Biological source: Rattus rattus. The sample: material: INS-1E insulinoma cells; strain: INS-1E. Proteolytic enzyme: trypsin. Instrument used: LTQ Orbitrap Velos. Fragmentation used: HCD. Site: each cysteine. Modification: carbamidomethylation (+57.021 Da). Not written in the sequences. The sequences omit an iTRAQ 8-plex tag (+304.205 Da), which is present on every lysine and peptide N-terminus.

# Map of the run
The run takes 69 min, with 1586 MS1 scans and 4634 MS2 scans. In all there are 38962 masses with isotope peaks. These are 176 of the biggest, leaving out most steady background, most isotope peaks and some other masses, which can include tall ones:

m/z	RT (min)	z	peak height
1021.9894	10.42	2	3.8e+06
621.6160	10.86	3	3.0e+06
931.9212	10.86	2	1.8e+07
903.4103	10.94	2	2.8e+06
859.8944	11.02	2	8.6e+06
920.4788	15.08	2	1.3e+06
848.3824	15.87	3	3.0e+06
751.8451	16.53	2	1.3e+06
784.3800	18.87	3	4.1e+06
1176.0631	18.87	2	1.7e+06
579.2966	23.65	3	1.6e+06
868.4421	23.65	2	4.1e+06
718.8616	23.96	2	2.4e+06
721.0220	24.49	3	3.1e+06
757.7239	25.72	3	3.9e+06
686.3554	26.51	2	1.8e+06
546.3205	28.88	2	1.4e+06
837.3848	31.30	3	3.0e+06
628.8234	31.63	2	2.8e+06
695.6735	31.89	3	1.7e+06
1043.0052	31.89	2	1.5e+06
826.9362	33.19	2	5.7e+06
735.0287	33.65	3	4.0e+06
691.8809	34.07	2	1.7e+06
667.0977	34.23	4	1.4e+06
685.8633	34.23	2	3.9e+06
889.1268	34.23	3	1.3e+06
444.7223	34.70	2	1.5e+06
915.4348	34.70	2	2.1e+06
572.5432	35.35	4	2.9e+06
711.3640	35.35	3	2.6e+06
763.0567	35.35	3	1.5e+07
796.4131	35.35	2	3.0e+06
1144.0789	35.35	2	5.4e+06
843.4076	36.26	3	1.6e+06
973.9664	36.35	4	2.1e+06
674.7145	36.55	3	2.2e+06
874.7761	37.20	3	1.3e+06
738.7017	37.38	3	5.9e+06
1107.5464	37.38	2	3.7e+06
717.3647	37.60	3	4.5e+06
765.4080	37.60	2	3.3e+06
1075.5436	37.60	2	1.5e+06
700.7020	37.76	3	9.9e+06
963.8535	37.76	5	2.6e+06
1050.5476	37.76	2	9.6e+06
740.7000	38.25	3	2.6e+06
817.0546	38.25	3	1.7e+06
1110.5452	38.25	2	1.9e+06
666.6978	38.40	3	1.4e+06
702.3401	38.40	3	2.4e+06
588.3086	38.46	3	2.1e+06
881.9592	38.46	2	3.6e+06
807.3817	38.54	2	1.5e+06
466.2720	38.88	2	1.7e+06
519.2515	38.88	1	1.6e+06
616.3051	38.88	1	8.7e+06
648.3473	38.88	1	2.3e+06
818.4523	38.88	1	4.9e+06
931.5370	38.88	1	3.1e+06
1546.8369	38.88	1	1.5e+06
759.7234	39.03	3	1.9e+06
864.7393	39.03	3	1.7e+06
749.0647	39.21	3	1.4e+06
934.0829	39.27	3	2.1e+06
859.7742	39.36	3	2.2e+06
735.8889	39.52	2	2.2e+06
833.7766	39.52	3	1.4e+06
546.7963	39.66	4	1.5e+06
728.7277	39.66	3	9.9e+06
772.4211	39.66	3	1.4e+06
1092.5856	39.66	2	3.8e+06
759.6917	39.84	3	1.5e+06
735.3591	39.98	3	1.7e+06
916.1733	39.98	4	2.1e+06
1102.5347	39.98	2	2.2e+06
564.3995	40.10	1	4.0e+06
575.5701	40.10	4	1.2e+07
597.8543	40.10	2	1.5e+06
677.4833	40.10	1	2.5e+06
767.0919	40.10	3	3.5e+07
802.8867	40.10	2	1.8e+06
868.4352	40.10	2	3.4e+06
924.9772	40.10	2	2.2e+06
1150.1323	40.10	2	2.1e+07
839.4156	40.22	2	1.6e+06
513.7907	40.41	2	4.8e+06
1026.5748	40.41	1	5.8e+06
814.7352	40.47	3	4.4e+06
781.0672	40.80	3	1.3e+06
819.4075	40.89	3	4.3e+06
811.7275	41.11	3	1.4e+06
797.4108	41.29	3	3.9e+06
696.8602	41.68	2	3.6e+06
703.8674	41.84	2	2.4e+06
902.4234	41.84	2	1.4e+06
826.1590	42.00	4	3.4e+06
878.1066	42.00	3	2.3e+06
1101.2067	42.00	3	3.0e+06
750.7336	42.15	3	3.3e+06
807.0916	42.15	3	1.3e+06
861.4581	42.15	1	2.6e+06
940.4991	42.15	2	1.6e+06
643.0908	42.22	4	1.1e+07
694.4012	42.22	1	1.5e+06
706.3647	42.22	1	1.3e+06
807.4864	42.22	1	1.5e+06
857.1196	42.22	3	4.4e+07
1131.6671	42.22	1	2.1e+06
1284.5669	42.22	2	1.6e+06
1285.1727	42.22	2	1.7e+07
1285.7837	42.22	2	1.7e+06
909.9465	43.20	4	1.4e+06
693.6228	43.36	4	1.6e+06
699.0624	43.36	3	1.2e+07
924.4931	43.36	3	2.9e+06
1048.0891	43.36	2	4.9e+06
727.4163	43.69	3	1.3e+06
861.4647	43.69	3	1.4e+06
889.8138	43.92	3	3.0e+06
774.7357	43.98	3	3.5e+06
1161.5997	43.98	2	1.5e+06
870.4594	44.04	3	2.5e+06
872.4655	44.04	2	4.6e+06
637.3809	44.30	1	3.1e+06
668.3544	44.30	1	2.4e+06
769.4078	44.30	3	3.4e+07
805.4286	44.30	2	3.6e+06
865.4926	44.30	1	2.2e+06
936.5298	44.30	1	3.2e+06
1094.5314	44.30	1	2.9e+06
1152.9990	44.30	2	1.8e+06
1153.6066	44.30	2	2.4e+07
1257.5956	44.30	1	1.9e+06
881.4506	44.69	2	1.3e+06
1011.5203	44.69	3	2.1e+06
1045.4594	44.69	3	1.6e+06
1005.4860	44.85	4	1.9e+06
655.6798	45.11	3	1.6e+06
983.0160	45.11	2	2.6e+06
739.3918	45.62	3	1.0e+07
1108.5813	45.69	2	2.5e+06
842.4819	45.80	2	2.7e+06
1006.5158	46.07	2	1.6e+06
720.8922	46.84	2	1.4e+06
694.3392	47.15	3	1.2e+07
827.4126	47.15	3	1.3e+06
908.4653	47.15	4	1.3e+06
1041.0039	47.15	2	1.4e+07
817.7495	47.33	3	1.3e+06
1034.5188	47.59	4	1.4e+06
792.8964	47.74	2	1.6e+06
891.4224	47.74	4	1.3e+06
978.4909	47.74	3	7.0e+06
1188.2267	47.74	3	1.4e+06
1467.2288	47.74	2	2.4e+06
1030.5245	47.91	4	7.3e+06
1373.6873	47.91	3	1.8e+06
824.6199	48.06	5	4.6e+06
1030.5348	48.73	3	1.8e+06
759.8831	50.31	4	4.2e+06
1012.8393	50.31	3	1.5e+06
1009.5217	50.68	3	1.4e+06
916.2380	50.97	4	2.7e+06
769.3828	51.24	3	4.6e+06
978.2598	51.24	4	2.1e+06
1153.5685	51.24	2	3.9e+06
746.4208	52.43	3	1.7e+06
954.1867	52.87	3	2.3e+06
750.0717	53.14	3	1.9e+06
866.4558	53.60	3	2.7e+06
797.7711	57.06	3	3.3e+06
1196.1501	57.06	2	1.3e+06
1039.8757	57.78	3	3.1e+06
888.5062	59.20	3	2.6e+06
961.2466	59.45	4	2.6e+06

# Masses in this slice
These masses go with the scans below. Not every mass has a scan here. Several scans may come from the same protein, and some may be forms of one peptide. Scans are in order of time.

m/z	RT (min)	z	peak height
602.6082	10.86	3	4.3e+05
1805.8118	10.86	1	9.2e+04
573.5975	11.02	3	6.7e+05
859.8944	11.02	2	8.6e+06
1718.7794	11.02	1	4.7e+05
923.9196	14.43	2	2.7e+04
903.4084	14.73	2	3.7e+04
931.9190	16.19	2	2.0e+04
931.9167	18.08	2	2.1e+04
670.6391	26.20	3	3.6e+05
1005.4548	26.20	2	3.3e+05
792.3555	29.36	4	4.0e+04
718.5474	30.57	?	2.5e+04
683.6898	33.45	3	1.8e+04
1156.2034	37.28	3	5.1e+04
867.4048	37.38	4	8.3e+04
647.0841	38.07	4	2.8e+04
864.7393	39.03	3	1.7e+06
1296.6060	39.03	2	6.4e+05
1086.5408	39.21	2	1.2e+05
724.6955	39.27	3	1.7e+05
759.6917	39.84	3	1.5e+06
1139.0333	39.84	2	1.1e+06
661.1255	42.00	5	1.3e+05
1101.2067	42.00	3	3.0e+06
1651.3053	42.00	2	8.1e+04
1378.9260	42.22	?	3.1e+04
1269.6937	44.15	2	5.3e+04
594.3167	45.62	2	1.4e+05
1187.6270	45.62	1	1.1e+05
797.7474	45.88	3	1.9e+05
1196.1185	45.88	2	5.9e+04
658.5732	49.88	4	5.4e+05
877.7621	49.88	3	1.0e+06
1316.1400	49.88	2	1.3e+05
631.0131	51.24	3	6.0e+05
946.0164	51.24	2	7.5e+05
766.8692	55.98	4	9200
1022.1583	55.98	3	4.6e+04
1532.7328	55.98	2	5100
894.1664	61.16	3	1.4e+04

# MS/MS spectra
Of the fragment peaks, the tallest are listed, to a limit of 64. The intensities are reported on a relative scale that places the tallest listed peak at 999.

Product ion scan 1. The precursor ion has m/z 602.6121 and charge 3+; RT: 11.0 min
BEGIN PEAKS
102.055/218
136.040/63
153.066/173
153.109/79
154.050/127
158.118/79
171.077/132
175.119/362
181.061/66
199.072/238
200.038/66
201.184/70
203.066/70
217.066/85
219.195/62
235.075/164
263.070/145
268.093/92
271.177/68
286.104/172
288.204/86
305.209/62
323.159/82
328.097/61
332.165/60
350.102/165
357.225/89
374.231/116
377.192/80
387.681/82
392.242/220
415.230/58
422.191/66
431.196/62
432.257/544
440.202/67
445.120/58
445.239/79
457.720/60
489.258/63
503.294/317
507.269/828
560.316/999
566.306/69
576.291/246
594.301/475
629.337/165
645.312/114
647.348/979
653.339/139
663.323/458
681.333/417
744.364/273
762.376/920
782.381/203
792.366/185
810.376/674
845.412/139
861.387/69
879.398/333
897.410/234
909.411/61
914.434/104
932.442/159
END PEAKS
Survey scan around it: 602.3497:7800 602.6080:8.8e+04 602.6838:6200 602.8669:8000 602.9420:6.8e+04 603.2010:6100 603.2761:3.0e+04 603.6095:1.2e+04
Fragment annotation: 175.119 -> y1 +R, 288.204 -> y2 +I, 432.257 -> y4 +GS, 503.294 -> y5 +A, 560.316 -> y6 +G, 647.348 -> y7 +S, 762.376 -> y8 +D, 909.411 -> y9 +M[Oxidation], 392.242 -> b1 +S, 507.269 -> b2 +D, 594.301 -> b3 +S, 681.333 -> b4 +S, 810.376 -> b5 +E, 897.410 -> b6 +S, 271.177 -> y2-17, 357.225 -> y3-18, 415.230 -> y4-17, 629.337 -> y7-18, 744.364 -> y8-18, 845.412 -> y9-64, 932.442 -> y10-64, 489.258 -> b2-18, 576.291 -> b3-18, 663.323 -> b4-18, 792.366 -> b5-18, 879.398 -> b6-18, 566.306 -> a3, 653.339 -> a4, 782.381 -> a5, 203.066 -> internal-DS, 217.066 -> internal-SM[Oxidation]-18, 235.075 -> internal-SM[Oxidation], 263.070 -> internal-M[Oxidation]D, 350.102 -> internal-SM[Oxidation]D, 102.055 -> imm. E, 305.209 -> cleaved tag
Rank 1: SDSSESM[Oxidation]DSGAGSIR
ID confidence: 90%

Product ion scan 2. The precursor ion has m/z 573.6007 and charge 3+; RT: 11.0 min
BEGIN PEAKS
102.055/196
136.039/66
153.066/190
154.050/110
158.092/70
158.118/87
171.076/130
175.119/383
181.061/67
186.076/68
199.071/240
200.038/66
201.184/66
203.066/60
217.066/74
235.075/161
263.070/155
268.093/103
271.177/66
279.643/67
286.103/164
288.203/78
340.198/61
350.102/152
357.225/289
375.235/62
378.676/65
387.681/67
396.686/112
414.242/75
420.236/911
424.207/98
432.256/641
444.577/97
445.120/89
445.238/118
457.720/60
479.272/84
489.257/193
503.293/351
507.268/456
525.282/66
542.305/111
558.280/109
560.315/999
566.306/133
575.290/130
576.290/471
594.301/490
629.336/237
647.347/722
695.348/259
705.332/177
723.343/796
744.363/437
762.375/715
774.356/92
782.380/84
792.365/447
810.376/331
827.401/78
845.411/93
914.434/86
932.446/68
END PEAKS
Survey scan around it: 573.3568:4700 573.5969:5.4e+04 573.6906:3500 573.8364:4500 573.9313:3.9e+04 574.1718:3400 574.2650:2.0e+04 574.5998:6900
Relative to scan 1, this peptide measures about 87.03 Da lighter. Recurring here: scan 1's y1, y2, y4, y5, y6, y7 and y8. Moved by the same mass: that scan's b2 to 420.236 (b1 here), b3 to 507.268 (b2 here), b4 to 594.301 (b3 here), b5 to 723.343 (b4 here), b6 to 810.376 (b5 here).
Fragment annotation: 175.119 -> y1 +R, 288.203 -> y2 +I, 375.235 -> y3 +S, 432.256 -> y4 +G, 503.293 -> y5 +A, 560.315 -> y6 +G, 647.347 -> y7 +S, 762.375 -> y8 +D, 420.236 -> b1 +D, 507.268 -> b2 +S, 594.301 -> b3 +S, 723.343 -> b4 +E, 810.376 -> b5 +S, 158.092 -> y1-17, 271.177 -> y2-17, 357.225 -> y3-18, 414.242 -> y4-18, 542.305 -> y6-18, 629.336 -> y7-18, 744.363 -> y8-18, 845.411 -> y9-64, 932.446 -> y10-64, 489.257 -> b2-18, 576.290 -> b3-18, 705.332 -> b4-18, 792.365 -> b5-18, 479.272 -> a2, 566.306 -> a3, 695.348 -> a4, 782.380 -> a5, 203.066 -> internal-DS, 217.066 -> internal-SM[Oxidation]-18, 235.075 -> internal-SM[Oxidation], 263.070 -> internal-M[Oxidation]D, 350.102 -> internal-SM[Oxidation]D, 102.055 -> imm. E
Rank 1: DSSESM[Oxidation]DSGAGSIR
ID confidence: 99%

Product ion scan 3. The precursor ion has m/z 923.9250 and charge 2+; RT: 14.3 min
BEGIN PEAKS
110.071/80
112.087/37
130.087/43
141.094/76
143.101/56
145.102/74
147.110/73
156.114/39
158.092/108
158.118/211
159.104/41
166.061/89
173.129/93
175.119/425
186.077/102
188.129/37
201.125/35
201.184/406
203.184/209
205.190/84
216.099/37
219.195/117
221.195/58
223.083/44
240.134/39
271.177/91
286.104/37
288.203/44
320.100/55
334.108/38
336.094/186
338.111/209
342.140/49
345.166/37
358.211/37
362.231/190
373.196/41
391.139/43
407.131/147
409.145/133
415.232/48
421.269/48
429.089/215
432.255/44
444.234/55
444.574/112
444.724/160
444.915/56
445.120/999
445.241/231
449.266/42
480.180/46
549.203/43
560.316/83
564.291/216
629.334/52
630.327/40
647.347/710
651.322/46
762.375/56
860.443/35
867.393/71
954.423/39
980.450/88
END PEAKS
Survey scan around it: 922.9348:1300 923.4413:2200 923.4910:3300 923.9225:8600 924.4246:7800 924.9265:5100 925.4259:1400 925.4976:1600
Against scan 1, the neutral mass is about 41.02 Da heavier. Shared peaks include scan 1's y1, y2, y4, y6, y7 and y8.
Fragment annotation: 175.119 -> y1 +R, 288.203 -> y2 +I, 432.255 -> y4 +GS, 560.316 -> y6 +GA, 647.347 -> y7 +S, 762.375 -> y8 +D, 980.450 -> y10 +SM, 362.231 -> b1 +G, 449.266 -> b2 +S, 564.291 -> b3 +D, 651.322 -> b4 +S, 867.393 -> b6 +SE, 954.423 -> b7 +S, 158.092 -> y1-17, 271.177 -> y2-17, 358.211 -> y3-17, 415.232 -> y4-17, 629.334 -> y7-18, 630.327 -> y7-17, 421.269 -> a2, 216.099 -> internal-SGA, 334.108 -> internal-SMD, 391.139 -> internal-SSES, 112.087 -> imm. R-17
Rank 1: GSDSSESMDSGAGSIR
ID confidence: 99%

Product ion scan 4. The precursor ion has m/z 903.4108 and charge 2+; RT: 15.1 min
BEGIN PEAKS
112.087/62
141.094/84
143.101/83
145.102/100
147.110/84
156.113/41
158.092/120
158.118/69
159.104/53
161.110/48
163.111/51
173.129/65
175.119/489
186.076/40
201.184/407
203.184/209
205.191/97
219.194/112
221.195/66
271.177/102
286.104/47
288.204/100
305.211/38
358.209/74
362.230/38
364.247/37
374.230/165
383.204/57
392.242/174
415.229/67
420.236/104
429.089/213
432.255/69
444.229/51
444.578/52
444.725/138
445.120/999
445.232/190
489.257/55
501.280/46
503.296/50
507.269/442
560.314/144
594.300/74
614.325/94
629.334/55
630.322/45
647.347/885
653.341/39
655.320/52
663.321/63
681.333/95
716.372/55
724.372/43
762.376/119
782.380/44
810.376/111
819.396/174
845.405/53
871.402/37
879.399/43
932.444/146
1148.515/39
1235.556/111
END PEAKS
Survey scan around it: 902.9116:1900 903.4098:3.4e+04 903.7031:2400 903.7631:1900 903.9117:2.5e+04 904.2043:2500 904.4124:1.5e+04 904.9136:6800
Same neutral mass as scan 1, in a different charge state, but 4 min later. Recurring here: that scan's b5, y1, y2, y4, y5, y6, y7 and y8.
Fragment annotation: 175.119 -> y1 +R, 288.204 -> y2 +I, 432.255 -> y4 +GS, 503.296 -> y5 +A, 560.314 -> y6 +G, 647.347 -> y7 +S, 762.376 -> y8 +D, 392.242 -> b1 +S, 507.269 -> b2 +D, 594.300 -> b3 +S, 681.333 -> b4 +S, 810.376 -> b5 +E, 158.092 -> y1-17, 271.177 -> y2-17, 358.209 -> y3-17, 415.229 -> y4-17, 629.334 -> y7-18, 630.322 -> y7-17, 845.405 -> y9-64, 932.444 -> y10-64, 1148.515 -> y12-64, 1235.556 -> y13-64, 489.257 -> b2-18, 663.321 -> b4-18, 879.399 -> b6-18, 364.247 -> a1, 653.341 -> a4, 782.380 -> a5, 871.402 -> precursor-64(2+), 112.087 -> imm. R-17, 305.211 -> cleaved tag
Rank 1: SDSSESM[Oxidation]DSGAGSIR
ID confidence: 99%

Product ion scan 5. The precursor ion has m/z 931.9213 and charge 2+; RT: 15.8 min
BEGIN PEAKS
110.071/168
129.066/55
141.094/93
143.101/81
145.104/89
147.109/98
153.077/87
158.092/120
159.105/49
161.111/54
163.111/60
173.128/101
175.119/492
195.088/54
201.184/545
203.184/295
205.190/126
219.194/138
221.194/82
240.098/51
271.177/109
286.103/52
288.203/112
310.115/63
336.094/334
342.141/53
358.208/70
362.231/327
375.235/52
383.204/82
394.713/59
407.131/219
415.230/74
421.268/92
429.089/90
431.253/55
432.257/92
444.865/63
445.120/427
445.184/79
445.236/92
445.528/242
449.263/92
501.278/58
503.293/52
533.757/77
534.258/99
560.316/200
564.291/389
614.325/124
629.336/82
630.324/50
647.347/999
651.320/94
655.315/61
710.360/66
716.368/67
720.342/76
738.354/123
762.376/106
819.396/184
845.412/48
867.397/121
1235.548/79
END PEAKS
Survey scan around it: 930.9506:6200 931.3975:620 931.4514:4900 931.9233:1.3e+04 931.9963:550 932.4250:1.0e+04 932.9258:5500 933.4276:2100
Against scan 3, this peptide measures about 15.99 Da heavier. The peaks in common include that scan's b4, b6, y1, y2, y4, y6, y7 and y8.
Fragment annotation: 175.119 -> y1 +R, 288.203 -> y2 +I, 375.235 -> y3 +S, 432.257 -> y4 +G, 503.293 -> y5 +A, 560.316 -> y6 +G, 647.347 -> y7 +S, 762.376 -> y8 +D, 362.231 -> b1 +G, 449.263 -> b2 +S, 564.291 -> b3 +D, 651.320 -> b4 +S, 738.354 -> b5 +S, 867.397 -> b6 +E, 158.092 -> y1-17, 271.177 -> y2-17, 358.208 -> y3-17, 415.230 -> y4-17, 629.336 -> y7-18, 630.324 -> y7-17, 845.412 -> y9-64, 1235.548 -> y13-64, 431.253 -> b2-18, 720.342 -> b5-18, 421.268 -> a2, 710.360 -> a5, 129.066 -> internal-GA
Rank 1: GSDSSESM[Oxidation]DSGAGSIR
ID confidence: 99%

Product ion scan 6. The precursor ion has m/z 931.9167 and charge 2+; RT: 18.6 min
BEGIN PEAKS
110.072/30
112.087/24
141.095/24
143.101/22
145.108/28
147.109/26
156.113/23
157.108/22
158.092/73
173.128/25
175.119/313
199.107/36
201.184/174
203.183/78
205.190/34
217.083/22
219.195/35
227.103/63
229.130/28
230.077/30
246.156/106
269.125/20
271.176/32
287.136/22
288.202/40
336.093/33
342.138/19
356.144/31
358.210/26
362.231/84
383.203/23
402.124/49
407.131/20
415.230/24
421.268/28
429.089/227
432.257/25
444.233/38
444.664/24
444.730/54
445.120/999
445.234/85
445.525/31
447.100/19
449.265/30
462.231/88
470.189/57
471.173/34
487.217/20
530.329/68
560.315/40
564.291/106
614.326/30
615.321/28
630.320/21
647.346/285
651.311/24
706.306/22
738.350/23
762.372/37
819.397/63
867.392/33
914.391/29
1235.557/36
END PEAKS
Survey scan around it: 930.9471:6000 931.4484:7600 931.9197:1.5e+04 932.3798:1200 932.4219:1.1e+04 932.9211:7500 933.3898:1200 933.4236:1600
The same precursor as scan 5, but 3 min later. Shared peaks include scan 5's b5, b6, y1, y2, y4, y6, y7 and y8.
Fragment annotation: 175.119 -> y1 +R, 288.202 -> y2 +I, 432.257 -> y4 +GS, 560.315 -> y6 +GA, 647.346 -> y7 +S, 762.372 -> y8 +D, 362.231 -> b1 +G, 449.265 -> b2 +S, 564.291 -> b3 +D, 651.311 -> b4 +S, 738.350 -> b5 +S, 867.392 -> b6 +E, 157.108 -> y1-18, 158.092 -> y1-17, 271.176 -> y2-17, 358.210 -> y3-17, 415.230 -> y4-17, 630.320 -> y7-17, 1235.557 -> y13-64, 421.268 -> a2, 112.087 -> imm. R-17
Rank 1: GSDSSESM[Oxidation]DSGAGSIR
ID confidence: 99%

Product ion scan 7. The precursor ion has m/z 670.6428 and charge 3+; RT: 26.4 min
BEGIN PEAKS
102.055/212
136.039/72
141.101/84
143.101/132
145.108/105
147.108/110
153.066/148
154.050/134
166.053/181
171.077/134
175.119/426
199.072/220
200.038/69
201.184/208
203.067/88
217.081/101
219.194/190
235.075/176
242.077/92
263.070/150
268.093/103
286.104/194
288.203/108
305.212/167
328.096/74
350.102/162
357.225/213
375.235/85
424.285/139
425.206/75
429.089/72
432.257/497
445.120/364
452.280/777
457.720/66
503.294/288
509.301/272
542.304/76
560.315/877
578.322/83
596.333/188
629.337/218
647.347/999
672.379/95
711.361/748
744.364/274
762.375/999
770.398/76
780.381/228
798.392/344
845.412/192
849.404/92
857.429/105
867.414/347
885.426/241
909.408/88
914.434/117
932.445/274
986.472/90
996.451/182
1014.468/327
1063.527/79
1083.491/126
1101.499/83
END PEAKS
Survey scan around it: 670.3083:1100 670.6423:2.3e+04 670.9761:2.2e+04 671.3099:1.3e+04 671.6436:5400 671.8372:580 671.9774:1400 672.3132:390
Compared with scan 5, this peptide measures about 147.08 Da heavier. Shared peaks include that scan's y1, y2, y3, y4, y5, y6, y7 and y8. Moved by the same mass: that scan's b1 to 509.301 (b2 here), b2 to 596.333 (b3 here), b3 to 711.361 (b4 here), b4 to 798.392 (b5 here), b5 to 885.426 (b6 here).
Fragment annotation: 175.119 -> y1 +R, 288.203 -> y2 +I, 375.235 -> y3 +S, 432.257 -> y4 +G, 503.294 -> y5 +A, 560.315 -> y6 +G, 647.347 -> y7 +S, 762.375 -> y8 +D, 909.408 -> y9 +M[Oxidation], 452.280 -> b1 +F, 509.301 -> b2 +G, 596.333 -> b3 +S, 711.361 -> b4 +D, 798.392 -> b5 +S, 885.426 -> b6 +S, 1014.468 -> b7 +E, 1101.499 -> b8 +S, 357.225 -> y3-18, 542.304 -> y6-18, 629.337 -> y7-18, 744.364 -> y8-18, 845.412 -> y9-64, 932.445 -> y10-64, 578.322 -> b3-18, 780.381 -> b5-18, 867.414 -> b6-18, 1083.491 -> b8-18, 424.285 -> a1, 770.398 -> a5, 857.429 -> a6, 986.472 -> a7, 199.072 -> internal-SE-18, 203.067 -> internal-SD, 217.081 -> internal-SE, 235.075 -> internal-SM[Oxidation], 263.070 -> internal-M[Oxidation]D, 350.102 -> internal-SM[Oxidation]D, 102.055 -> imm. E, 305.212 -> cleaved tag
Rank 1: FGSDSSESM[Oxidation]DSGAGSIR
ID confidence: 90%

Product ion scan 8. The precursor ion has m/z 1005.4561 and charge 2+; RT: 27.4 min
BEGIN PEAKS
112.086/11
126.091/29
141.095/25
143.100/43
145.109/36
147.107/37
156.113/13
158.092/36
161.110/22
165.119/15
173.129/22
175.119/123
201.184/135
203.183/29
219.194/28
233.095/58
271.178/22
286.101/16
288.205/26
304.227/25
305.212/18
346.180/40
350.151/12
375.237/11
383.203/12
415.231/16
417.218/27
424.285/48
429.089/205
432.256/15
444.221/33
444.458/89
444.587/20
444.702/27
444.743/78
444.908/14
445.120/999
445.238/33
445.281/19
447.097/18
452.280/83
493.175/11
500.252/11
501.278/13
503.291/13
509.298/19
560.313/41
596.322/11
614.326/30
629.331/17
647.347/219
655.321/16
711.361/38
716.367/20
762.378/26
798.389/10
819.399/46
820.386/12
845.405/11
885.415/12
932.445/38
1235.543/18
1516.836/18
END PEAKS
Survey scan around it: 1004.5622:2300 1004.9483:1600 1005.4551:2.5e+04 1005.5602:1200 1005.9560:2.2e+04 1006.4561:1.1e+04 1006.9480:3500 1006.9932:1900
The same neutral mass as scan 7, in a different charge state. The peaks in common include scan 7's y1, y2, y3, y4, y5, y6, y7 and y8.
Fragment annotation: 175.119 -> y1 +R, 288.205 -> y2 +I, 375.237 -> y3 +S, 432.256 -> y4 +G, 503.291 -> y5 +A, 560.313 -> y6 +G, 647.347 -> y7 +S, 762.378 -> y8 +D, 452.280 -> b1 +F, 509.298 -> b2 +G, 596.322 -> b3 +S, 711.361 -> b4 +D, 798.389 -> b5 +S, 885.415 -> b6 +S, 158.092 -> y1-17, 271.178 -> y2-17, 415.231 -> y4-17, 629.331 -> y7-18, 845.405 -> y9-64, 932.445 -> y10-64, 1235.543 -> y13-64, 424.285 -> a1, 112.086 -> imm. R-17, 305.212 -> cleaved tag
Rank 1: FGSDSSESM[Oxidation]DSGAGSIR
ID confidence: 99%

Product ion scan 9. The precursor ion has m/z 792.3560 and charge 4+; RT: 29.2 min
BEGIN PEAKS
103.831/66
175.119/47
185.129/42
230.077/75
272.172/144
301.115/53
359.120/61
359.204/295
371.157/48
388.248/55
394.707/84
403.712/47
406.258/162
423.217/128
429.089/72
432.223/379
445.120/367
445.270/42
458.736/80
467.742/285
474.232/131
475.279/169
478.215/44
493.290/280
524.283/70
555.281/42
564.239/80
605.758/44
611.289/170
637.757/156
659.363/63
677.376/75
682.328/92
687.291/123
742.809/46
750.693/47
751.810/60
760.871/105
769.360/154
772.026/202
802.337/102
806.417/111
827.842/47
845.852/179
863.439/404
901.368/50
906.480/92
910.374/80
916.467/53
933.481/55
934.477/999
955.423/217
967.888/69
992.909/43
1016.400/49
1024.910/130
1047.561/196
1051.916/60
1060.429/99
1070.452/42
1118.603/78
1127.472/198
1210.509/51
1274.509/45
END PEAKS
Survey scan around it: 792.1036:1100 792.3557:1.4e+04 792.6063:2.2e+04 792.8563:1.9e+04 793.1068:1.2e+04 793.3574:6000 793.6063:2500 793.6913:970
Fragment annotation: 175.119 -> y1 +R, 272.172 -> y2 +P, 359.204 -> y3 +S, 474.232 -> y4 +D, 611.289 -> y5 +H, 682.328 -> y6 +A, 769.360 -> y7 +S, 955.423 -> y9 +GE, 478.215 -> y9(2+), 1070.452 -> y10 +D, 1127.472 -> y11 +G, 564.239 -> y11(2+), 1274.509 -> y12 +M[Oxidation], 637.757 -> y12(2+), 687.291 -> y13(2+) +V, 751.810 -> y14(2+) +E, 802.337 -> y15(2+) +T, 845.852 -> y16(2+) +S, 910.374 -> y17(2+) +E, 967.888 -> y18(2+) +D, 1024.910 -> y19(2+) +N, 1060.429 -> y20(2+) +A, 406.258 -> b1 +T, 493.290 -> b2 +S, 677.376 -> b4 +PS, 806.417 -> b5 +E, 863.439 -> b6 +G, 934.477 -> b7 +A, 1047.561 -> b8 +L, 1118.603 -> b9 +A, 1210.509 -> y12-64, 605.758 -> y12-64(2+), 742.809 -> y14-18(2+), 901.368 -> y17-18(2+), 992.909 -> y19-64(2+), 1016.400 -> y19-17(2+), 1051.916 -> y20-17(2+), 475.279 -> b2-18, 659.363 -> b4-18, 916.467 -> b7-18, 906.480 -> a7, 185.129 -> internal-AL, 230.077 -> internal-ND, 301.115 -> internal-AND, 359.120 -> internal-NDE, 371.157 -> internal-PSEG, 555.281 -> internal-PSEGAL
Rank 1: TSPSEGALANDESTEVM[Oxidation]GDGESAHDSPR
ID confidence: 99%

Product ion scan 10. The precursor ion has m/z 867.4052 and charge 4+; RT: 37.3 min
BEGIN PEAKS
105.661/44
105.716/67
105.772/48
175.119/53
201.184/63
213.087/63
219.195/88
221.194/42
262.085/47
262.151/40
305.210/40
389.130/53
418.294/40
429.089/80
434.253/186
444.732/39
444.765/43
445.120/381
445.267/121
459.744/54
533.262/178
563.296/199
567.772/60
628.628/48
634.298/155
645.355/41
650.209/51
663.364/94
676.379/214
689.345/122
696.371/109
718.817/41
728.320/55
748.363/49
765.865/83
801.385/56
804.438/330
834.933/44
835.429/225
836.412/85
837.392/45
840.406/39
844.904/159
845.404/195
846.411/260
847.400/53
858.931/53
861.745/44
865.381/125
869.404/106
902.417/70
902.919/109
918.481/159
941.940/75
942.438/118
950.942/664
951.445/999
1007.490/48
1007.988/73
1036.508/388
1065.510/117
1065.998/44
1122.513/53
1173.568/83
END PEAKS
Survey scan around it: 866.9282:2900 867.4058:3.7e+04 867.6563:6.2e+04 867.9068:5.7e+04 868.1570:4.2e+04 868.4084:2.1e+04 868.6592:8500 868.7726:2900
Fragment annotation: 175.119 -> y1 +R, 696.371 -> y6, 1036.508 -> y9 +PQD, 1173.568 -> y10 +H, 765.865 -> y14(2+), 801.385 -> y15(2+) +A, 844.904 -> y16(2+) +S, 902.417 -> y17(2+) +D, 950.942 -> y18(2+) +P, 634.298 -> y18(3+), 1007.490 -> y19(2+) +L, 1122.513 -> y21(2+) +DD, 434.253 -> b1 +E, 563.296 -> b2 +E, 676.379 -> b3 +L, 804.438 -> b4 +Q, 918.481 -> b5 +N, 1065.510 -> b6 +M[Oxidation], 941.940 -> y18-18(2+), 942.438 -> y18-17(2+), 213.087 -> internal-PD, 262.085 -> internal-NM[Oxidation], 389.130 -> internal-SADD, 305.210 -> cleaved tag, 845.404 -> y16(2+) 13C, 902.919 -> y17(2+) 13C, 951.445 -> y18(2+) 13C, 1007.988 -> y19(2+) 13C
Rank 1: EELQNM[Oxidation]SADDLPDSASQAAHPQDSALSYR
ID confidence: 99%

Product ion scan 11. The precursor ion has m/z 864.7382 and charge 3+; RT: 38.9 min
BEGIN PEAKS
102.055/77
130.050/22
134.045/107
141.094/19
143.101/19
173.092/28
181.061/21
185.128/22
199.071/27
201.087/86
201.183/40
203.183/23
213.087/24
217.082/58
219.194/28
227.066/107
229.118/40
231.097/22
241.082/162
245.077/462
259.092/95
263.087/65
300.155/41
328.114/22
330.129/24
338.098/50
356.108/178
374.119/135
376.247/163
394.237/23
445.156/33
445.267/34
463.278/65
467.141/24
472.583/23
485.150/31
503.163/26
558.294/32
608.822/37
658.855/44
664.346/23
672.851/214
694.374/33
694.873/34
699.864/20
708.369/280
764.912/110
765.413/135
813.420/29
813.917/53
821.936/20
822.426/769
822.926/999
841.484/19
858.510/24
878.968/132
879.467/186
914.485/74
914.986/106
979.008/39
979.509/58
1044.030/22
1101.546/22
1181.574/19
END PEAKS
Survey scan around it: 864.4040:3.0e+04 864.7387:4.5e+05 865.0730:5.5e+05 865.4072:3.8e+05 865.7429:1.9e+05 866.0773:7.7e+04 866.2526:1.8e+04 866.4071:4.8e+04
Fragment annotation: 134.045 -> y1 +D, 263.087 -> y2 +E, 376.247 -> b1 +A, 463.278 -> b2 +S, 394.237 -> b5(2+) +PAR, 858.510 -> b6 +A, 558.294 -> b8(2+) +PC, 608.822 -> b9(2+) +T, 672.851 -> b10(2+) +Q, 708.369 -> b11(2+) +A, 764.912 -> b12(2+) +L, 822.426 -> b13(2+) +D, 878.968 -> b14(2+) +L, 914.485 -> b15(2+) +A, 979.008 -> b16(2+) +E, 245.077 -> y2-18, 374.119 -> y3-18, 445.267 -> b2-18, 841.484 -> b6-17, 699.864 -> b11-17(2+), 813.420 -> b13-18(2+), 813.917 -> b13-17(2+), 173.092 -> internal-AE-28, 185.128 -> internal-AL, 201.087 -> internal-AE, 229.118 -> internal-LD, 231.097 -> internal-EE-28, 241.082 -> internal-EE-18, 259.092 -> internal-EE, 300.155 -> internal-ALD, 330.129 -> internal-AEE, 445.156 -> internal-AEED, 503.163 -> internal-EEDE, 102.055 -> imm. E, 765.413 -> b12(2+) 13C, 822.926 -> b13(2+) 13C, 879.467 -> b14(2+) 13C, 914.986 -> b15(2+) 13C, 979.509 -> b16(2+) 13C
Rank 1: ASPARAPCTQALDLAEEDEED
ID confidence: 99%

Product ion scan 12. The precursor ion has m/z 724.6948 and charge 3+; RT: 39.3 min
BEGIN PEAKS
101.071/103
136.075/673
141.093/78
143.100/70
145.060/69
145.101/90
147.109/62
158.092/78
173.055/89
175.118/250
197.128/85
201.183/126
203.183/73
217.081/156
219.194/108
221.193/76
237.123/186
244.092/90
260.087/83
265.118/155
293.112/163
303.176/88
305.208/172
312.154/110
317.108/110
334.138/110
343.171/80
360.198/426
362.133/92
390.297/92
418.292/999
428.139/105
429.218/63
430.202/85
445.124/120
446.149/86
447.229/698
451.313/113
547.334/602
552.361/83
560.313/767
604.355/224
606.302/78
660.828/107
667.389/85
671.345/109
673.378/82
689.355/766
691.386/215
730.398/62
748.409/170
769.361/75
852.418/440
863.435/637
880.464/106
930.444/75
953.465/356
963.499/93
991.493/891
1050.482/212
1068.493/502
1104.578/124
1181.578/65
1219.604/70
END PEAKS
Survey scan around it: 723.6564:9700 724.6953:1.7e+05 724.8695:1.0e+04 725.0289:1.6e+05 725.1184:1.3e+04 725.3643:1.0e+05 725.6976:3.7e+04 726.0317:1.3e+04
Fragment annotation: 175.118 -> y1 +R, 303.176 -> y3 +GA, 360.198 -> y4 +G, 447.229 -> y5 +S, 560.313 -> y6 +L, 689.355 -> y7 +E, 852.418 -> y8 +Y, 953.465 -> y9 +T, 1068.493 -> y10 +D, 1181.578 -> y11 +I, 418.292 -> b1 +I, 547.334 -> b2 +E, 604.355 -> b3 +G, 691.386 -> b4 +S, 748.409 -> b5 +G, 863.435 -> b6 +D, 991.493 -> b7 +Q, 1104.578 -> b8 +I, 1219.604 -> b9 +D, 158.092 -> y1-17, 343.171 -> y4-17, 429.218 -> y5-18, 430.202 -> y5-17, 671.345 -> y7-18, 1050.482 -> y10-18, 673.378 -> b4-18, 730.398 -> b5-18, 390.297 -> a1, 963.499 -> a7, 145.060 -> internal-GS, 173.055 -> internal-GD, 217.081 -> internal-DT, 237.123 -> internal-TY-28, 244.092 -> internal-DQ, 260.087 -> internal-SGD, 265.118 -> internal-TY, 293.112 -> internal-YE, 317.108 -> internal-GSGD, 101.071 -> imm. Q, 136.075 -> imm. Y, 305.208 -> cleaved tag
Rank 1: IEGSGDQIDTYELSGGAR
ID confidence: 99%

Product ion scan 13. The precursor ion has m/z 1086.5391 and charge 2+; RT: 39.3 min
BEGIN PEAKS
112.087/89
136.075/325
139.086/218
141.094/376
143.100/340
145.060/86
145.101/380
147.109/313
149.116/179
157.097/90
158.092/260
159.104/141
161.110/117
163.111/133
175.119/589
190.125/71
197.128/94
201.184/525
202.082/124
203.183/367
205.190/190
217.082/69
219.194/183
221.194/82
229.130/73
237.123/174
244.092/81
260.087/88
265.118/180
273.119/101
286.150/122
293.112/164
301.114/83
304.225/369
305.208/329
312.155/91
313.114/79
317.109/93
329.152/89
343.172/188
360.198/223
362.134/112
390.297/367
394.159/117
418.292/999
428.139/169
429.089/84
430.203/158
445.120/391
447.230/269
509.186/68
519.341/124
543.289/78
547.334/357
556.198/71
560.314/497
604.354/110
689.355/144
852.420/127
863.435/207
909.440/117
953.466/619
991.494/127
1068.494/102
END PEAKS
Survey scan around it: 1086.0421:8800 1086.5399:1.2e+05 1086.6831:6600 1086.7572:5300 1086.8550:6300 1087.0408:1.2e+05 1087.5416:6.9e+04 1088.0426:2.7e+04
Same neutral mass as scan 12, in a different charge state and at about the same time. Shared peaks include scan 12's y1, y4, y5, y6, y7, y8, y9 and y10.
Fragment annotation: 175.119 -> y1 +R, 360.198 -> y4 +GGA, 447.230 -> y5 +S, 560.314 -> y6 +L, 689.355 -> y7 +E, 852.420 -> y8 +Y, 953.466 -> y9 +T, 1068.494 -> y10 +D, 418.292 -> b1 +I, 547.334 -> b2 +E, 604.354 -> b3 +G, 863.435 -> b6 +SGD, 991.494 -> b7 +Q, 158.092 -> y1-17, 229.130 -> y2-17, 286.150 -> y3-17, 343.172 -> y4-17, 430.203 -> y5-17, 543.289 -> y6-17, 390.297 -> a1, 519.341 -> a2, 145.060 -> internal-GS, 202.082 -> internal-GSG, 217.082 -> internal-DT, 237.123 -> internal-TY-28, 244.092 -> internal-DQ, 260.087 -> internal-SGD, 265.118 -> internal-TY, 273.119 -> internal-SGGA, 293.112 -> internal-YE, 301.114 -> internal-GDQ, 317.109 -> internal-GSGD, 394.159 -> internal-TYE, 509.186 -> internal-DTYE, 112.087 -> imm. R-17, 136.075 -> imm. Y, 305.208 -> cleaved tag
Rank 1: IEGSGDQIDTYELSGGAR
ID confidence: 99%

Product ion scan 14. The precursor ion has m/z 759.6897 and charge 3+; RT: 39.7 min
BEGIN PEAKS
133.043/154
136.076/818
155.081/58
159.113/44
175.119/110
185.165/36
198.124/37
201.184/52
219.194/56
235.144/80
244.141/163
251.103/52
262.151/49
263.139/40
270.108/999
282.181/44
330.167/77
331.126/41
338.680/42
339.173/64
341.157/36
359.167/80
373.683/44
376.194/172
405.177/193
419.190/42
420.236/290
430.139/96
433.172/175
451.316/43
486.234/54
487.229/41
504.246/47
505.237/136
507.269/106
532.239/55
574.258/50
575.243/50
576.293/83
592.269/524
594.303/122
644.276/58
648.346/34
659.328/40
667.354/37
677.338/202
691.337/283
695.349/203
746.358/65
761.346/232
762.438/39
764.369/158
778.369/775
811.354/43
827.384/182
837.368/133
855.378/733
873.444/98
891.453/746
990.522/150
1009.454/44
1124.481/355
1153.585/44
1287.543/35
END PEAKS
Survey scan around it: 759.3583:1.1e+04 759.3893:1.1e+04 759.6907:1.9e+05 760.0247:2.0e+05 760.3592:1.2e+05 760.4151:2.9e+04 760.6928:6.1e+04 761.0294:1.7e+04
Fragment annotation: 175.119 -> y1 +R, 262.151 -> y2 +S, 376.194 -> y3 +N, 505.237 -> y4 +E, 592.269 -> y5 +S, 691.337 -> y6 +V, 778.369 -> y7 +S, 891.453 -> y8 +L, 990.522 -> y9 +V, 1153.585 -> y10 +Y, 420.236 -> b1 +D, 507.269 -> b2 +S, 594.303 -> b3 +S, 695.349 -> b4 +T, 855.378 -> b5 +C, 1009.454 -> b7 +PG, 1124.481 -> b8 +D, 1287.543 -> b9 +Y, 244.141 -> y2-18, 359.167 -> y3-17, 487.229 -> y4-18, 574.258 -> y5-18, 575.243 -> y5-17, 761.346 -> y7-17, 873.444 -> y8-18, 576.293 -> b3-18, 677.338 -> b4-18, 837.368 -> b5-18, 667.354 -> a4, 827.384 -> a5, 155.081 -> internal-PG, 235.144 -> internal-YV-28, 263.139 -> internal-YV, 270.108 -> internal-PGD, 331.126 -> internal-SEN, 430.139 -> internal-CPGD, 433.172 -> internal-PGDY, 532.239 -> internal-PGDYV, 133.043 -> imm. C(cam), 136.076 -> imm. Y
Rank 1: DSSTCPGDYVLSVSENSR
ID confidence: 99%

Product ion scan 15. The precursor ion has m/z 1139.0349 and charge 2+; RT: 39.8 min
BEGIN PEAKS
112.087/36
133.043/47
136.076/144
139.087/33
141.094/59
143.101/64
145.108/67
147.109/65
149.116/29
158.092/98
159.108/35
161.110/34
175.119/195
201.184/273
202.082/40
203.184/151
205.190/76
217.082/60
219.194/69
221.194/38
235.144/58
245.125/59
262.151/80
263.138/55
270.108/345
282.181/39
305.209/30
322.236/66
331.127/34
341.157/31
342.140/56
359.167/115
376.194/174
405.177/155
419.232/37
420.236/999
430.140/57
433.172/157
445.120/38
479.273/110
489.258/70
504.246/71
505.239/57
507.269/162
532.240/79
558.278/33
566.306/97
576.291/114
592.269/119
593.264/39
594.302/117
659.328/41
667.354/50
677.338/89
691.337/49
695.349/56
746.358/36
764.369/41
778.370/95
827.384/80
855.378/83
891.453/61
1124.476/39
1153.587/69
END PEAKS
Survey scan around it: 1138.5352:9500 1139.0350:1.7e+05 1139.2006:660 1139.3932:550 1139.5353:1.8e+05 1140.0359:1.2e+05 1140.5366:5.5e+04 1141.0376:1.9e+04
The same neutral mass as scan 14, in a different charge state and at about the same time. The peaks in common include scan 14's y2, y3, y4, y5, y6, y7, y8 and y10.
Fragment annotation: 175.119 -> y1 +R, 262.151 -> y2 +S, 376.194 -> y3 +N, 505.239 -> y4 +E, 592.269 -> y5 +S, 691.337 -> y6 +V, 778.370 -> y7 +S, 891.453 -> y8 +L, 1153.587 -> y10 +YV, 420.236 -> b1 +D, 507.269 -> b2 +S, 594.302 -> b3 +S, 695.349 -> b4 +T, 855.378 -> b5 +C, 1124.476 -> b8 +PGD, 158.092 -> y1-17, 245.125 -> y2-17, 359.167 -> y3-17, 489.258 -> b2-18, 576.291 -> b3-18, 677.338 -> b4-18, 479.273 -> a2, 566.306 -> a3, 667.354 -> a4, 827.384 -> a5, 202.082 -> internal-NS, 217.082 -> internal-SE, 235.144 -> internal-YV-28, 263.138 -> internal-YV, 270.108 -> internal-PGD, 331.127 -> internal-SEN, 430.140 -> internal-CPGD, 433.172 -> internal-PGDY, 532.240 -> internal-PGDYV, 112.087 -> imm. R-17, 133.043 -> imm. C(cam), 136.076 -> imm. Y, 305.209 -> cleaved tag, 593.264 -> y5 13C
Rank 1: DSSTCPGDYVLSVSENSR
ID confidence: 99%

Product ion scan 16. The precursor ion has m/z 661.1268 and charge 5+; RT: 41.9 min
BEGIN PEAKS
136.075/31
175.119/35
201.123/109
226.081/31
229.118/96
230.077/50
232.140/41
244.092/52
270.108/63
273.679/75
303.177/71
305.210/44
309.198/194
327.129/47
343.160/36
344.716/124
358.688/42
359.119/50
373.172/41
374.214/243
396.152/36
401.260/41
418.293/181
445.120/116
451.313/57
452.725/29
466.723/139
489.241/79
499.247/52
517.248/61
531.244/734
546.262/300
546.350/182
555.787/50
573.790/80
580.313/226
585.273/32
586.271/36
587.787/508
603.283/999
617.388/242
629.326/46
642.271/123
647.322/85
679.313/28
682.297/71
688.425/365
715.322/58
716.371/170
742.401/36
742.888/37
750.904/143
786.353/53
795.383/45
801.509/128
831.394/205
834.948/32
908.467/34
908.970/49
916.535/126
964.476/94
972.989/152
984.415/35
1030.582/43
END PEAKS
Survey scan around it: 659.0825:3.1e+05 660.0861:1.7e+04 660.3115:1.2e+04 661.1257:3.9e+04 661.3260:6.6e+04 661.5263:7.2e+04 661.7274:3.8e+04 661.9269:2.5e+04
Fragment annotation: 175.119 -> y1 +R, 232.140 -> y2 +G, 303.177 -> y3 +A, 374.214 -> y4 +A, 489.241 -> y5 +D, 546.262 -> y6 +G, 603.283 -> y7 +G, 716.371 -> y8 +L, 358.688 -> y8(2+), 831.394 -> y9 +D, 679.313 -> y15(2+), 418.293 -> b1 +L, 546.350 -> b2 +Q, 617.388 -> b3 +A, 688.425 -> b4 +A, 801.509 -> b5 +L, 916.535 -> b6 +D, 1030.582 -> b7 +N, 750.904 -> b12(2+), 834.948 -> b14(2+) +PA, 908.467 -> b15(2+) +M[Oxidation], 972.989 -> b16(2+) +E, 585.273 -> y7-18, 964.476 -> b16-17(2+), 201.123 -> internal-SL, 226.081 -> internal-NE-18, 229.118 -> internal-LD, 230.077 -> internal-DN, 244.092 -> internal-NE, 270.108 -> internal-PGN[Deamidated], 327.129 -> internal-PGN[Deamidated]G, 343.160 -> internal-LDN, 359.119 -> internal-DNE, 373.172 -> internal-N[Deamidated]GSL, 305.210 -> cleaved tag, 908.970 -> b15(2+) 13C
Rank 1: LQAALDNEAGGRPAM[Oxidation]EPGN[Deamidated]GSLDLGGDAAGR
ID confidence: 90%

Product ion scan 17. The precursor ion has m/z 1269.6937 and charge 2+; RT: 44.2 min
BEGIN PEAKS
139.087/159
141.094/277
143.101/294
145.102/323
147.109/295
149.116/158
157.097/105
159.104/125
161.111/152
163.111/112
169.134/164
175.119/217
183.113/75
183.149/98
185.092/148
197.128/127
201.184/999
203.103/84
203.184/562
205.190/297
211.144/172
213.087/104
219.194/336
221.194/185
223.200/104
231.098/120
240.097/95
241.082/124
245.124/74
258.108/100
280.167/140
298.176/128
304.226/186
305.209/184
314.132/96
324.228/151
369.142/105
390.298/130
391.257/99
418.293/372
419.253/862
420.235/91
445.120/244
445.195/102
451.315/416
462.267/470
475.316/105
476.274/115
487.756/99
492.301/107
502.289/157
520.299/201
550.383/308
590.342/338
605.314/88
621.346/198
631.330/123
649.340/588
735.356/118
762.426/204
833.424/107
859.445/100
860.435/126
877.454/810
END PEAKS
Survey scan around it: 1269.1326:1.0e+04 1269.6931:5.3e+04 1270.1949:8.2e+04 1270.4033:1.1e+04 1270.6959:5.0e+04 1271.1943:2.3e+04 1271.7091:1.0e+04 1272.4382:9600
Fragment annotation: 451.315 -> y1 +K, 550.383 -> y2 +V, 419.253 -> b1 +N, 520.299 -> b2 +T, 649.340 -> b3 +E, 762.426 -> b4 +L, 877.454 -> b5 +D, 502.289 -> b2-18, 631.330 -> b3-18, 859.445 -> b5-18, 391.257 -> a1, 492.301 -> a2, 621.346 -> a3, 280.167 -> internal-PVT-18, 298.176 -> internal-PVT, 305.209 -> cleaved tag
Rank 1: NTELDPVTTEEQVLDVK
ID confidence: 90%

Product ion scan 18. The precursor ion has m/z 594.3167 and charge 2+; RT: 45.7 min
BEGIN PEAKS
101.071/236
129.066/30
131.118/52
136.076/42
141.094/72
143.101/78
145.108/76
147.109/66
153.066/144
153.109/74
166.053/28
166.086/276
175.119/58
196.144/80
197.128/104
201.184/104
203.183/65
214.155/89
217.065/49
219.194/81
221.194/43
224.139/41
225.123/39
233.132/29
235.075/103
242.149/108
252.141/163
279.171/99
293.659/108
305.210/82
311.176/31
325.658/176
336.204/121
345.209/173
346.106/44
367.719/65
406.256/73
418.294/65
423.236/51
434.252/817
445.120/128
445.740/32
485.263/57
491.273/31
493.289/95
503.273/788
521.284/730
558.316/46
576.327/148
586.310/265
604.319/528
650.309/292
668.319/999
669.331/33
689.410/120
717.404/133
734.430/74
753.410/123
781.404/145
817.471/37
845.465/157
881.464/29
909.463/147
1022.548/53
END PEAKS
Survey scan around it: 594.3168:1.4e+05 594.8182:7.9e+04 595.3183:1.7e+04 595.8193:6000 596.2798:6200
Fragment annotation: 166.086 -> y1 +F, 279.171 -> y2 +L, 434.252 -> b1 +E, 521.284 -> b2 +S, 668.319 -> b3 +M[Oxidation], 781.404 -> b4 +I, 909.463 -> b5 +Q, 1022.548 -> b6 +L, 503.273 -> b2-18, 604.319 -> b3-64, 650.309 -> b3-18, 717.404 -> b4-64, 845.465 -> b5-64, 406.256 -> a1, 493.289 -> a2, 753.410 -> a4, 881.464 -> a5, 214.155 -> internal-IQ-28, 217.065 -> internal-SM[Oxidation]-18, 235.075 -> internal-SM[Oxidation], 242.149 -> internal-IQ, 101.071 -> imm. Q, 305.210 -> cleaved tag, 669.331 -> b3 13C
Rank 1: ESM[Oxidation]IQLF
ID confidence: 99%

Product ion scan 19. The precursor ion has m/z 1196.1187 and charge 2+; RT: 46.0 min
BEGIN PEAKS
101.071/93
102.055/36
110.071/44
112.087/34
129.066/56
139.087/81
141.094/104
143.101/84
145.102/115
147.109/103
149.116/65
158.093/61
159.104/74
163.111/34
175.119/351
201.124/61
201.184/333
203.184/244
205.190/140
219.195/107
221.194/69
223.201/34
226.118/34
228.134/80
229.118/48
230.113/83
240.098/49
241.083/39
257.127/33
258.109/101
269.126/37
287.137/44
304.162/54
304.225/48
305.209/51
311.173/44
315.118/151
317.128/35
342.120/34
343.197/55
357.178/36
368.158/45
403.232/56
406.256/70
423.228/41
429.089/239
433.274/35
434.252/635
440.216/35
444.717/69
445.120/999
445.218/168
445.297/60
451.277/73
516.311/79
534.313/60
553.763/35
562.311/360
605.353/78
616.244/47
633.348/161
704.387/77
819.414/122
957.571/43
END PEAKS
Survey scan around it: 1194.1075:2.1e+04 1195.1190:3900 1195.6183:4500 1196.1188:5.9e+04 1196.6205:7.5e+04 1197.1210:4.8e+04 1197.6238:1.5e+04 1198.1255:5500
Fragment annotation: 175.119 -> y1 +R, 304.162 -> y2 +E, 403.232 -> y3 +V, 516.311 -> y4 +L, 957.571 -> y8, 434.252 -> b1 +E, 562.311 -> b2 +Q, 633.348 -> b3 +A, 704.387 -> b4 +A, 819.414 -> b5 +D, 158.093 -> y1-17, 287.137 -> y2-17, 406.256 -> a1, 534.313 -> a2, 605.353 -> a3, 257.127 -> internal-GAQ, 258.109 -> internal-AAD, 343.197 -> internal-TQL, 357.178 -> internal-QEV, 101.071 -> imm. Q, 102.055 -> imm. E, 112.087 -> imm. R-17, 305.209 -> cleaved tag
Rank 1: EQAADTEGAQEVTQLLVER
ID confidence: 99%

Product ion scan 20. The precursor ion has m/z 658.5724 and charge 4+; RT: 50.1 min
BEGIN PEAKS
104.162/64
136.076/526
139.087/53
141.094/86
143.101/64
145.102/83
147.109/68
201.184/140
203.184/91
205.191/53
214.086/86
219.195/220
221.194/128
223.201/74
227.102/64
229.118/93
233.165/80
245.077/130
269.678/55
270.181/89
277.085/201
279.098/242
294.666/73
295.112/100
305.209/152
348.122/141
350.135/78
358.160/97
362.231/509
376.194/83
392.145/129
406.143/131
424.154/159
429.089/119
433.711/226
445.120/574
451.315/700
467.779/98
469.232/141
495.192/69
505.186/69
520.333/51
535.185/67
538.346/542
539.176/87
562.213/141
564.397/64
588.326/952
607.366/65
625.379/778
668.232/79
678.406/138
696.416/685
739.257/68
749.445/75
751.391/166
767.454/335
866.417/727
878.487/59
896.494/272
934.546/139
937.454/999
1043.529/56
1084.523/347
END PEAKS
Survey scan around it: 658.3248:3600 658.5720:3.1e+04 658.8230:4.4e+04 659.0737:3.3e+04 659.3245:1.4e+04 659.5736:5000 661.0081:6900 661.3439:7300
Fragment annotation: 451.315 -> y1 +K, 538.346 -> y2 +S, 269.678 -> y2(2+), 625.379 -> y3 +S, 696.416 -> y4 +A, 767.454 -> y5 +A, 896.494 -> y6 +E, 1043.529 -> y7 +M[Oxidation], 362.231 -> b1 +G, 588.326 -> b3 +PE, 751.391 -> b4 +Y, 866.417 -> b5 +D, 937.454 -> b6 +A, 1084.523 -> b7 +F, 520.333 -> y2-18, 607.366 -> y3-18, 678.406 -> y4-18, 749.445 -> y5-18, 878.487 -> y6-18, 227.102 -> internal-PE, 229.118 -> internal-LD, 245.077 -> internal-DE, 277.085 -> internal-M[Oxidation]E, 279.098 -> internal-YD, 295.112 -> internal-FM[Oxidation], 348.122 -> internal-M[Oxidation]EA, 350.135 -> internal-YDA, 358.160 -> internal-LDE, 392.145 -> internal-DEF, 406.143 -> internal-EFM[Oxidation]-18, 424.154 -> internal-EFM[Oxidation], 495.192 -> internal-FM[Oxidation]EA, 505.186 -> internal-PEYD, 539.176 -> internal-DEFM[Oxidation], 136.076 -> imm. Y, 305.209 -> cleaved tag
Rank 1: GPEYDAFLDEFM[Oxidation]EAASSK
ID confidence: 99%

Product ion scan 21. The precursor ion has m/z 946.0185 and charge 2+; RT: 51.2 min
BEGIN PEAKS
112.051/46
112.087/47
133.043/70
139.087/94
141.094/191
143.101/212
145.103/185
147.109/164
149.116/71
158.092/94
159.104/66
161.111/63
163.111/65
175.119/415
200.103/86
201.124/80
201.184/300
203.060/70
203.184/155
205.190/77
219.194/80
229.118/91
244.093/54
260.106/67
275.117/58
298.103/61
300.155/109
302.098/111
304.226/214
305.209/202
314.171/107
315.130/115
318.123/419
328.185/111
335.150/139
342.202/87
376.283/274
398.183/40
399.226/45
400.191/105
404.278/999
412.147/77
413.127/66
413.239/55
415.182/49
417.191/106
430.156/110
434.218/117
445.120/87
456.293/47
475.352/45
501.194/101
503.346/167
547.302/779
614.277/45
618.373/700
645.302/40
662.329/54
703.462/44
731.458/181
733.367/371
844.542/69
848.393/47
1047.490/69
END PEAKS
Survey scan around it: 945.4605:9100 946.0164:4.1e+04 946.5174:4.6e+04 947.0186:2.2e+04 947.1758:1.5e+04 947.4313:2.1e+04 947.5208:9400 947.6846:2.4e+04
Fragment annotation: 175.119 -> y1 +R, 335.150 -> y2 +C, 434.218 -> y3 +V, 547.302 -> y4 +I, 662.329 -> y5 +D, 733.367 -> y6 +A, 848.393 -> y7 +D, 1047.490 -> y9 +AQ, 404.278 -> b1 +V, 503.346 -> b2 +V, 618.373 -> b3 +D, 731.458 -> b4 +L, 844.542 -> b5 +L, 158.092 -> y1-17, 318.123 -> y2-17, 417.191 -> y3-17, 645.302 -> y5-17, 376.283 -> a1, 475.352 -> a2, 703.462 -> a4, 200.103 -> internal-AQ, 201.124 -> internal-DL-28, 229.118 -> internal-DL, 244.093 -> internal-QD, 260.106 -> internal-VC, 300.155 -> internal-ADI, 302.098 -> internal-DAD, 315.130 -> internal-AQD, 328.185 -> internal-VDL, 342.202 -> internal-DLL, 399.226 -> internal-ADIV, 413.239 -> internal-DLLA, 415.182 -> internal-DADI, 430.156 -> internal-QDAD, 112.087 -> imm. R-17, 133.043 -> imm. C(cam), 305.209 -> cleaved tag
Rank 1: VVDLLAQDADIVCR
ID confidence: 99%

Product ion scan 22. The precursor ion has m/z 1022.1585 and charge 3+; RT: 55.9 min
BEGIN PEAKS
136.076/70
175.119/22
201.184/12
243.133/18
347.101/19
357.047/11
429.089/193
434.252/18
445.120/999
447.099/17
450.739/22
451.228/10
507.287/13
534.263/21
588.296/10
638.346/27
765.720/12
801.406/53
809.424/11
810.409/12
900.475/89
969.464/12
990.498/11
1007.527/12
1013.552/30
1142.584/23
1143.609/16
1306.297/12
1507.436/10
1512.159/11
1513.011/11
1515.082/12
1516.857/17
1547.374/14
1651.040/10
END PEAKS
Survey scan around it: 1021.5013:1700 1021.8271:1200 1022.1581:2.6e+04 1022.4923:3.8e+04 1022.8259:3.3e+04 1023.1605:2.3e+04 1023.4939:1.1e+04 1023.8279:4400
Fragment annotation: 175.119 -> y1 +R, 451.228 -> y3 +FE, 1007.527 -> y8, 638.346 -> b3 +GEF, 801.406 -> b4 +Y, 900.475 -> b5 +V, 1013.552 -> b6 +I, 534.263 -> y4-18, 990.498 -> y8-17, 136.076 -> imm. Y
Rank 1: GEFYVIEYAACDATYNEIVTFER
ID confidence: 90%

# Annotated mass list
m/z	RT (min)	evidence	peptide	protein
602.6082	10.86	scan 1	SDSSESM[Oxidation]DSGAGSIR	Atp5if1
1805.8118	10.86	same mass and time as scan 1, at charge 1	SDSSESM[Oxidation]DSGAGSIR	Atp5if1
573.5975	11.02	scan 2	DSSESM[Oxidation]DSGAGSIR	Atp5if1
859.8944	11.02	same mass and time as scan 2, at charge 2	DSSESM[Oxidation]DSGAGSIR	Atp5if1
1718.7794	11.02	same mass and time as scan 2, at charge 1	DSSESM[Oxidation]DSGAGSIR	Atp5if1
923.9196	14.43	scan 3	GSDSSESMDSGAGSIR	Atp5if1
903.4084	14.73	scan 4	SDSSESM[Oxidation]DSGAGSIR	Atp5if1
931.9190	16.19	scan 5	GSDSSESM[Oxidation]DSGAGSIR	Atp5if1
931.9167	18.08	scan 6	GSDSSESM[Oxidation]DSGAGSIR	Atp5if1
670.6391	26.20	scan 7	FGSDSSESM[Oxidation]DSGAGSIR	Atp5if1
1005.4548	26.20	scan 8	FGSDSSESM[Oxidation]DSGAGSIR	Atp5if1
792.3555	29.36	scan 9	TSPSEGALANDESTEVM[Oxidation]GDGESAHDSPR	Gapvd1
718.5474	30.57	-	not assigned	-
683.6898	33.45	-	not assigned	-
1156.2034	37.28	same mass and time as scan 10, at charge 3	EELQNM[Oxidation]SADDLPDSASQAAHPQDSALSYR	Gapvd1
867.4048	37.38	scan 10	EELQNM[Oxidation]SADDLPDSASQAAHPQDSALSYR	Gapvd1
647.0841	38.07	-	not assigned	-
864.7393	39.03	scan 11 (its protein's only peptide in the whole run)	ASPARAPCTQALDLAEEDEED	Mtx1 (rests on one peptide)
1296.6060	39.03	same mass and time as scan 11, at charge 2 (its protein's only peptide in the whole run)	ASPARAPCTQALDLAEEDEED	Mtx1 (rests on one peptide)
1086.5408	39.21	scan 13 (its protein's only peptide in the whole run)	IEGSGDQIDTYELSGGAR	Dnm1 (or a close relative) (rests on one peptide)
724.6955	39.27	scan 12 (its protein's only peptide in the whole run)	IEGSGDQIDTYELSGGAR	Dnm1 (or a close relative) (rests on one peptide)
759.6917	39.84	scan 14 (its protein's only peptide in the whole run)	DSSTCPGDYVLSVSENSR	Crkl (rests on one peptide)
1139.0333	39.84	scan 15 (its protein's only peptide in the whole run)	DSSTCPGDYVLSVSENSR	Crkl (rests on one peptide)
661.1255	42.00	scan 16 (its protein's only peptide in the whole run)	LQAALDNEAGGRPAM[Oxidation]EPGN[Deamidated]GSLDLGGDAAGR	Hnrnpu (rests on one peptide)
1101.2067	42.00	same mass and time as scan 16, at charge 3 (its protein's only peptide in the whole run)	LQAALDNEAGGRPAM[Oxidation]EPGN[Deamidated]GSLDLGGDAAGR	Hnrnpu (rests on one peptide)
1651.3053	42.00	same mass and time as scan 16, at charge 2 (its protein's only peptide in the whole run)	LQAALDNEAGGRPAM[Oxidation]EPGN[Deamidated]GSLDLGGDAAGR	Hnrnpu (rests on one peptide)
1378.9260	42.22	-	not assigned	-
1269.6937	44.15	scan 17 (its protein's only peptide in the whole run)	NTELDPVTTEEQVLDVK	Mfn2 (rests on one peptide)
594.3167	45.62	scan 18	ESM[Oxidation]IQLF	Adss2
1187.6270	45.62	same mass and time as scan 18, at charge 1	ESM[Oxidation]IQLF	Adss2
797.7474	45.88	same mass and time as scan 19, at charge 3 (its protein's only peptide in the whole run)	EQAADTEGAQEVTQLLVER	Ap3d1 (rests on one peptide)
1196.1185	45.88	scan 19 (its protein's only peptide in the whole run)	EQAADTEGAQEVTQLLVER	Ap3d1 (rests on one peptide)
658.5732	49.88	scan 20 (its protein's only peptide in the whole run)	GPEYDAFLDEFM[Oxidation]EAASSK	Me1 (rests on one peptide)
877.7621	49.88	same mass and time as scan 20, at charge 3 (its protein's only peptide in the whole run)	GPEYDAFLDEFM[Oxidation]EAASSK	Me1 (rests on one peptide)
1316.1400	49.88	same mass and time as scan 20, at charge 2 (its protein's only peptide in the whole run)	GPEYDAFLDEFM[Oxidation]EAASSK	Me1 (rests on one peptide)
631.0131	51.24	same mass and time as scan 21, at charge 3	VVDLLAQDADIVCR	Adss2
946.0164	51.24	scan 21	VVDLLAQDADIVCR	Adss2
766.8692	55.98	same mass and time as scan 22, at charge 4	GEFYVIEYAACDATYNEIVTFER	Fxr1
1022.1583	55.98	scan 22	GEFYVIEYAACDATYNEIVTFER	Fxr1
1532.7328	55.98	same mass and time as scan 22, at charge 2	GEFYVIEYAACDATYNEIVTFER	Fxr1
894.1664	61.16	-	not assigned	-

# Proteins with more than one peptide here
- Scans 1, 2, 3, 4, 5, 6, 7 and 8: 4 peptides of ATPase inhibitor, mitochondrial (Atp5if1, Q03344, Rattus norvegicus). These scans cover residues 25-41 of its 107 residues.
- Scans 9 and 10: 2 peptides of GTPase activating protein and VPS9 domains 1 (Gapvd1, A0A8I5Y674, Rattus norvegicus). These scans cover residues 1041-1097 of its 1457 residues.
- Scans 18 and 21: 2 peptides of Adenylosuccinate synthetase isozyme 2 (Adss2, A6JGD7, Rattus norvegicus). These scans cover residues 46-59 and 450-456 of its 456 residues.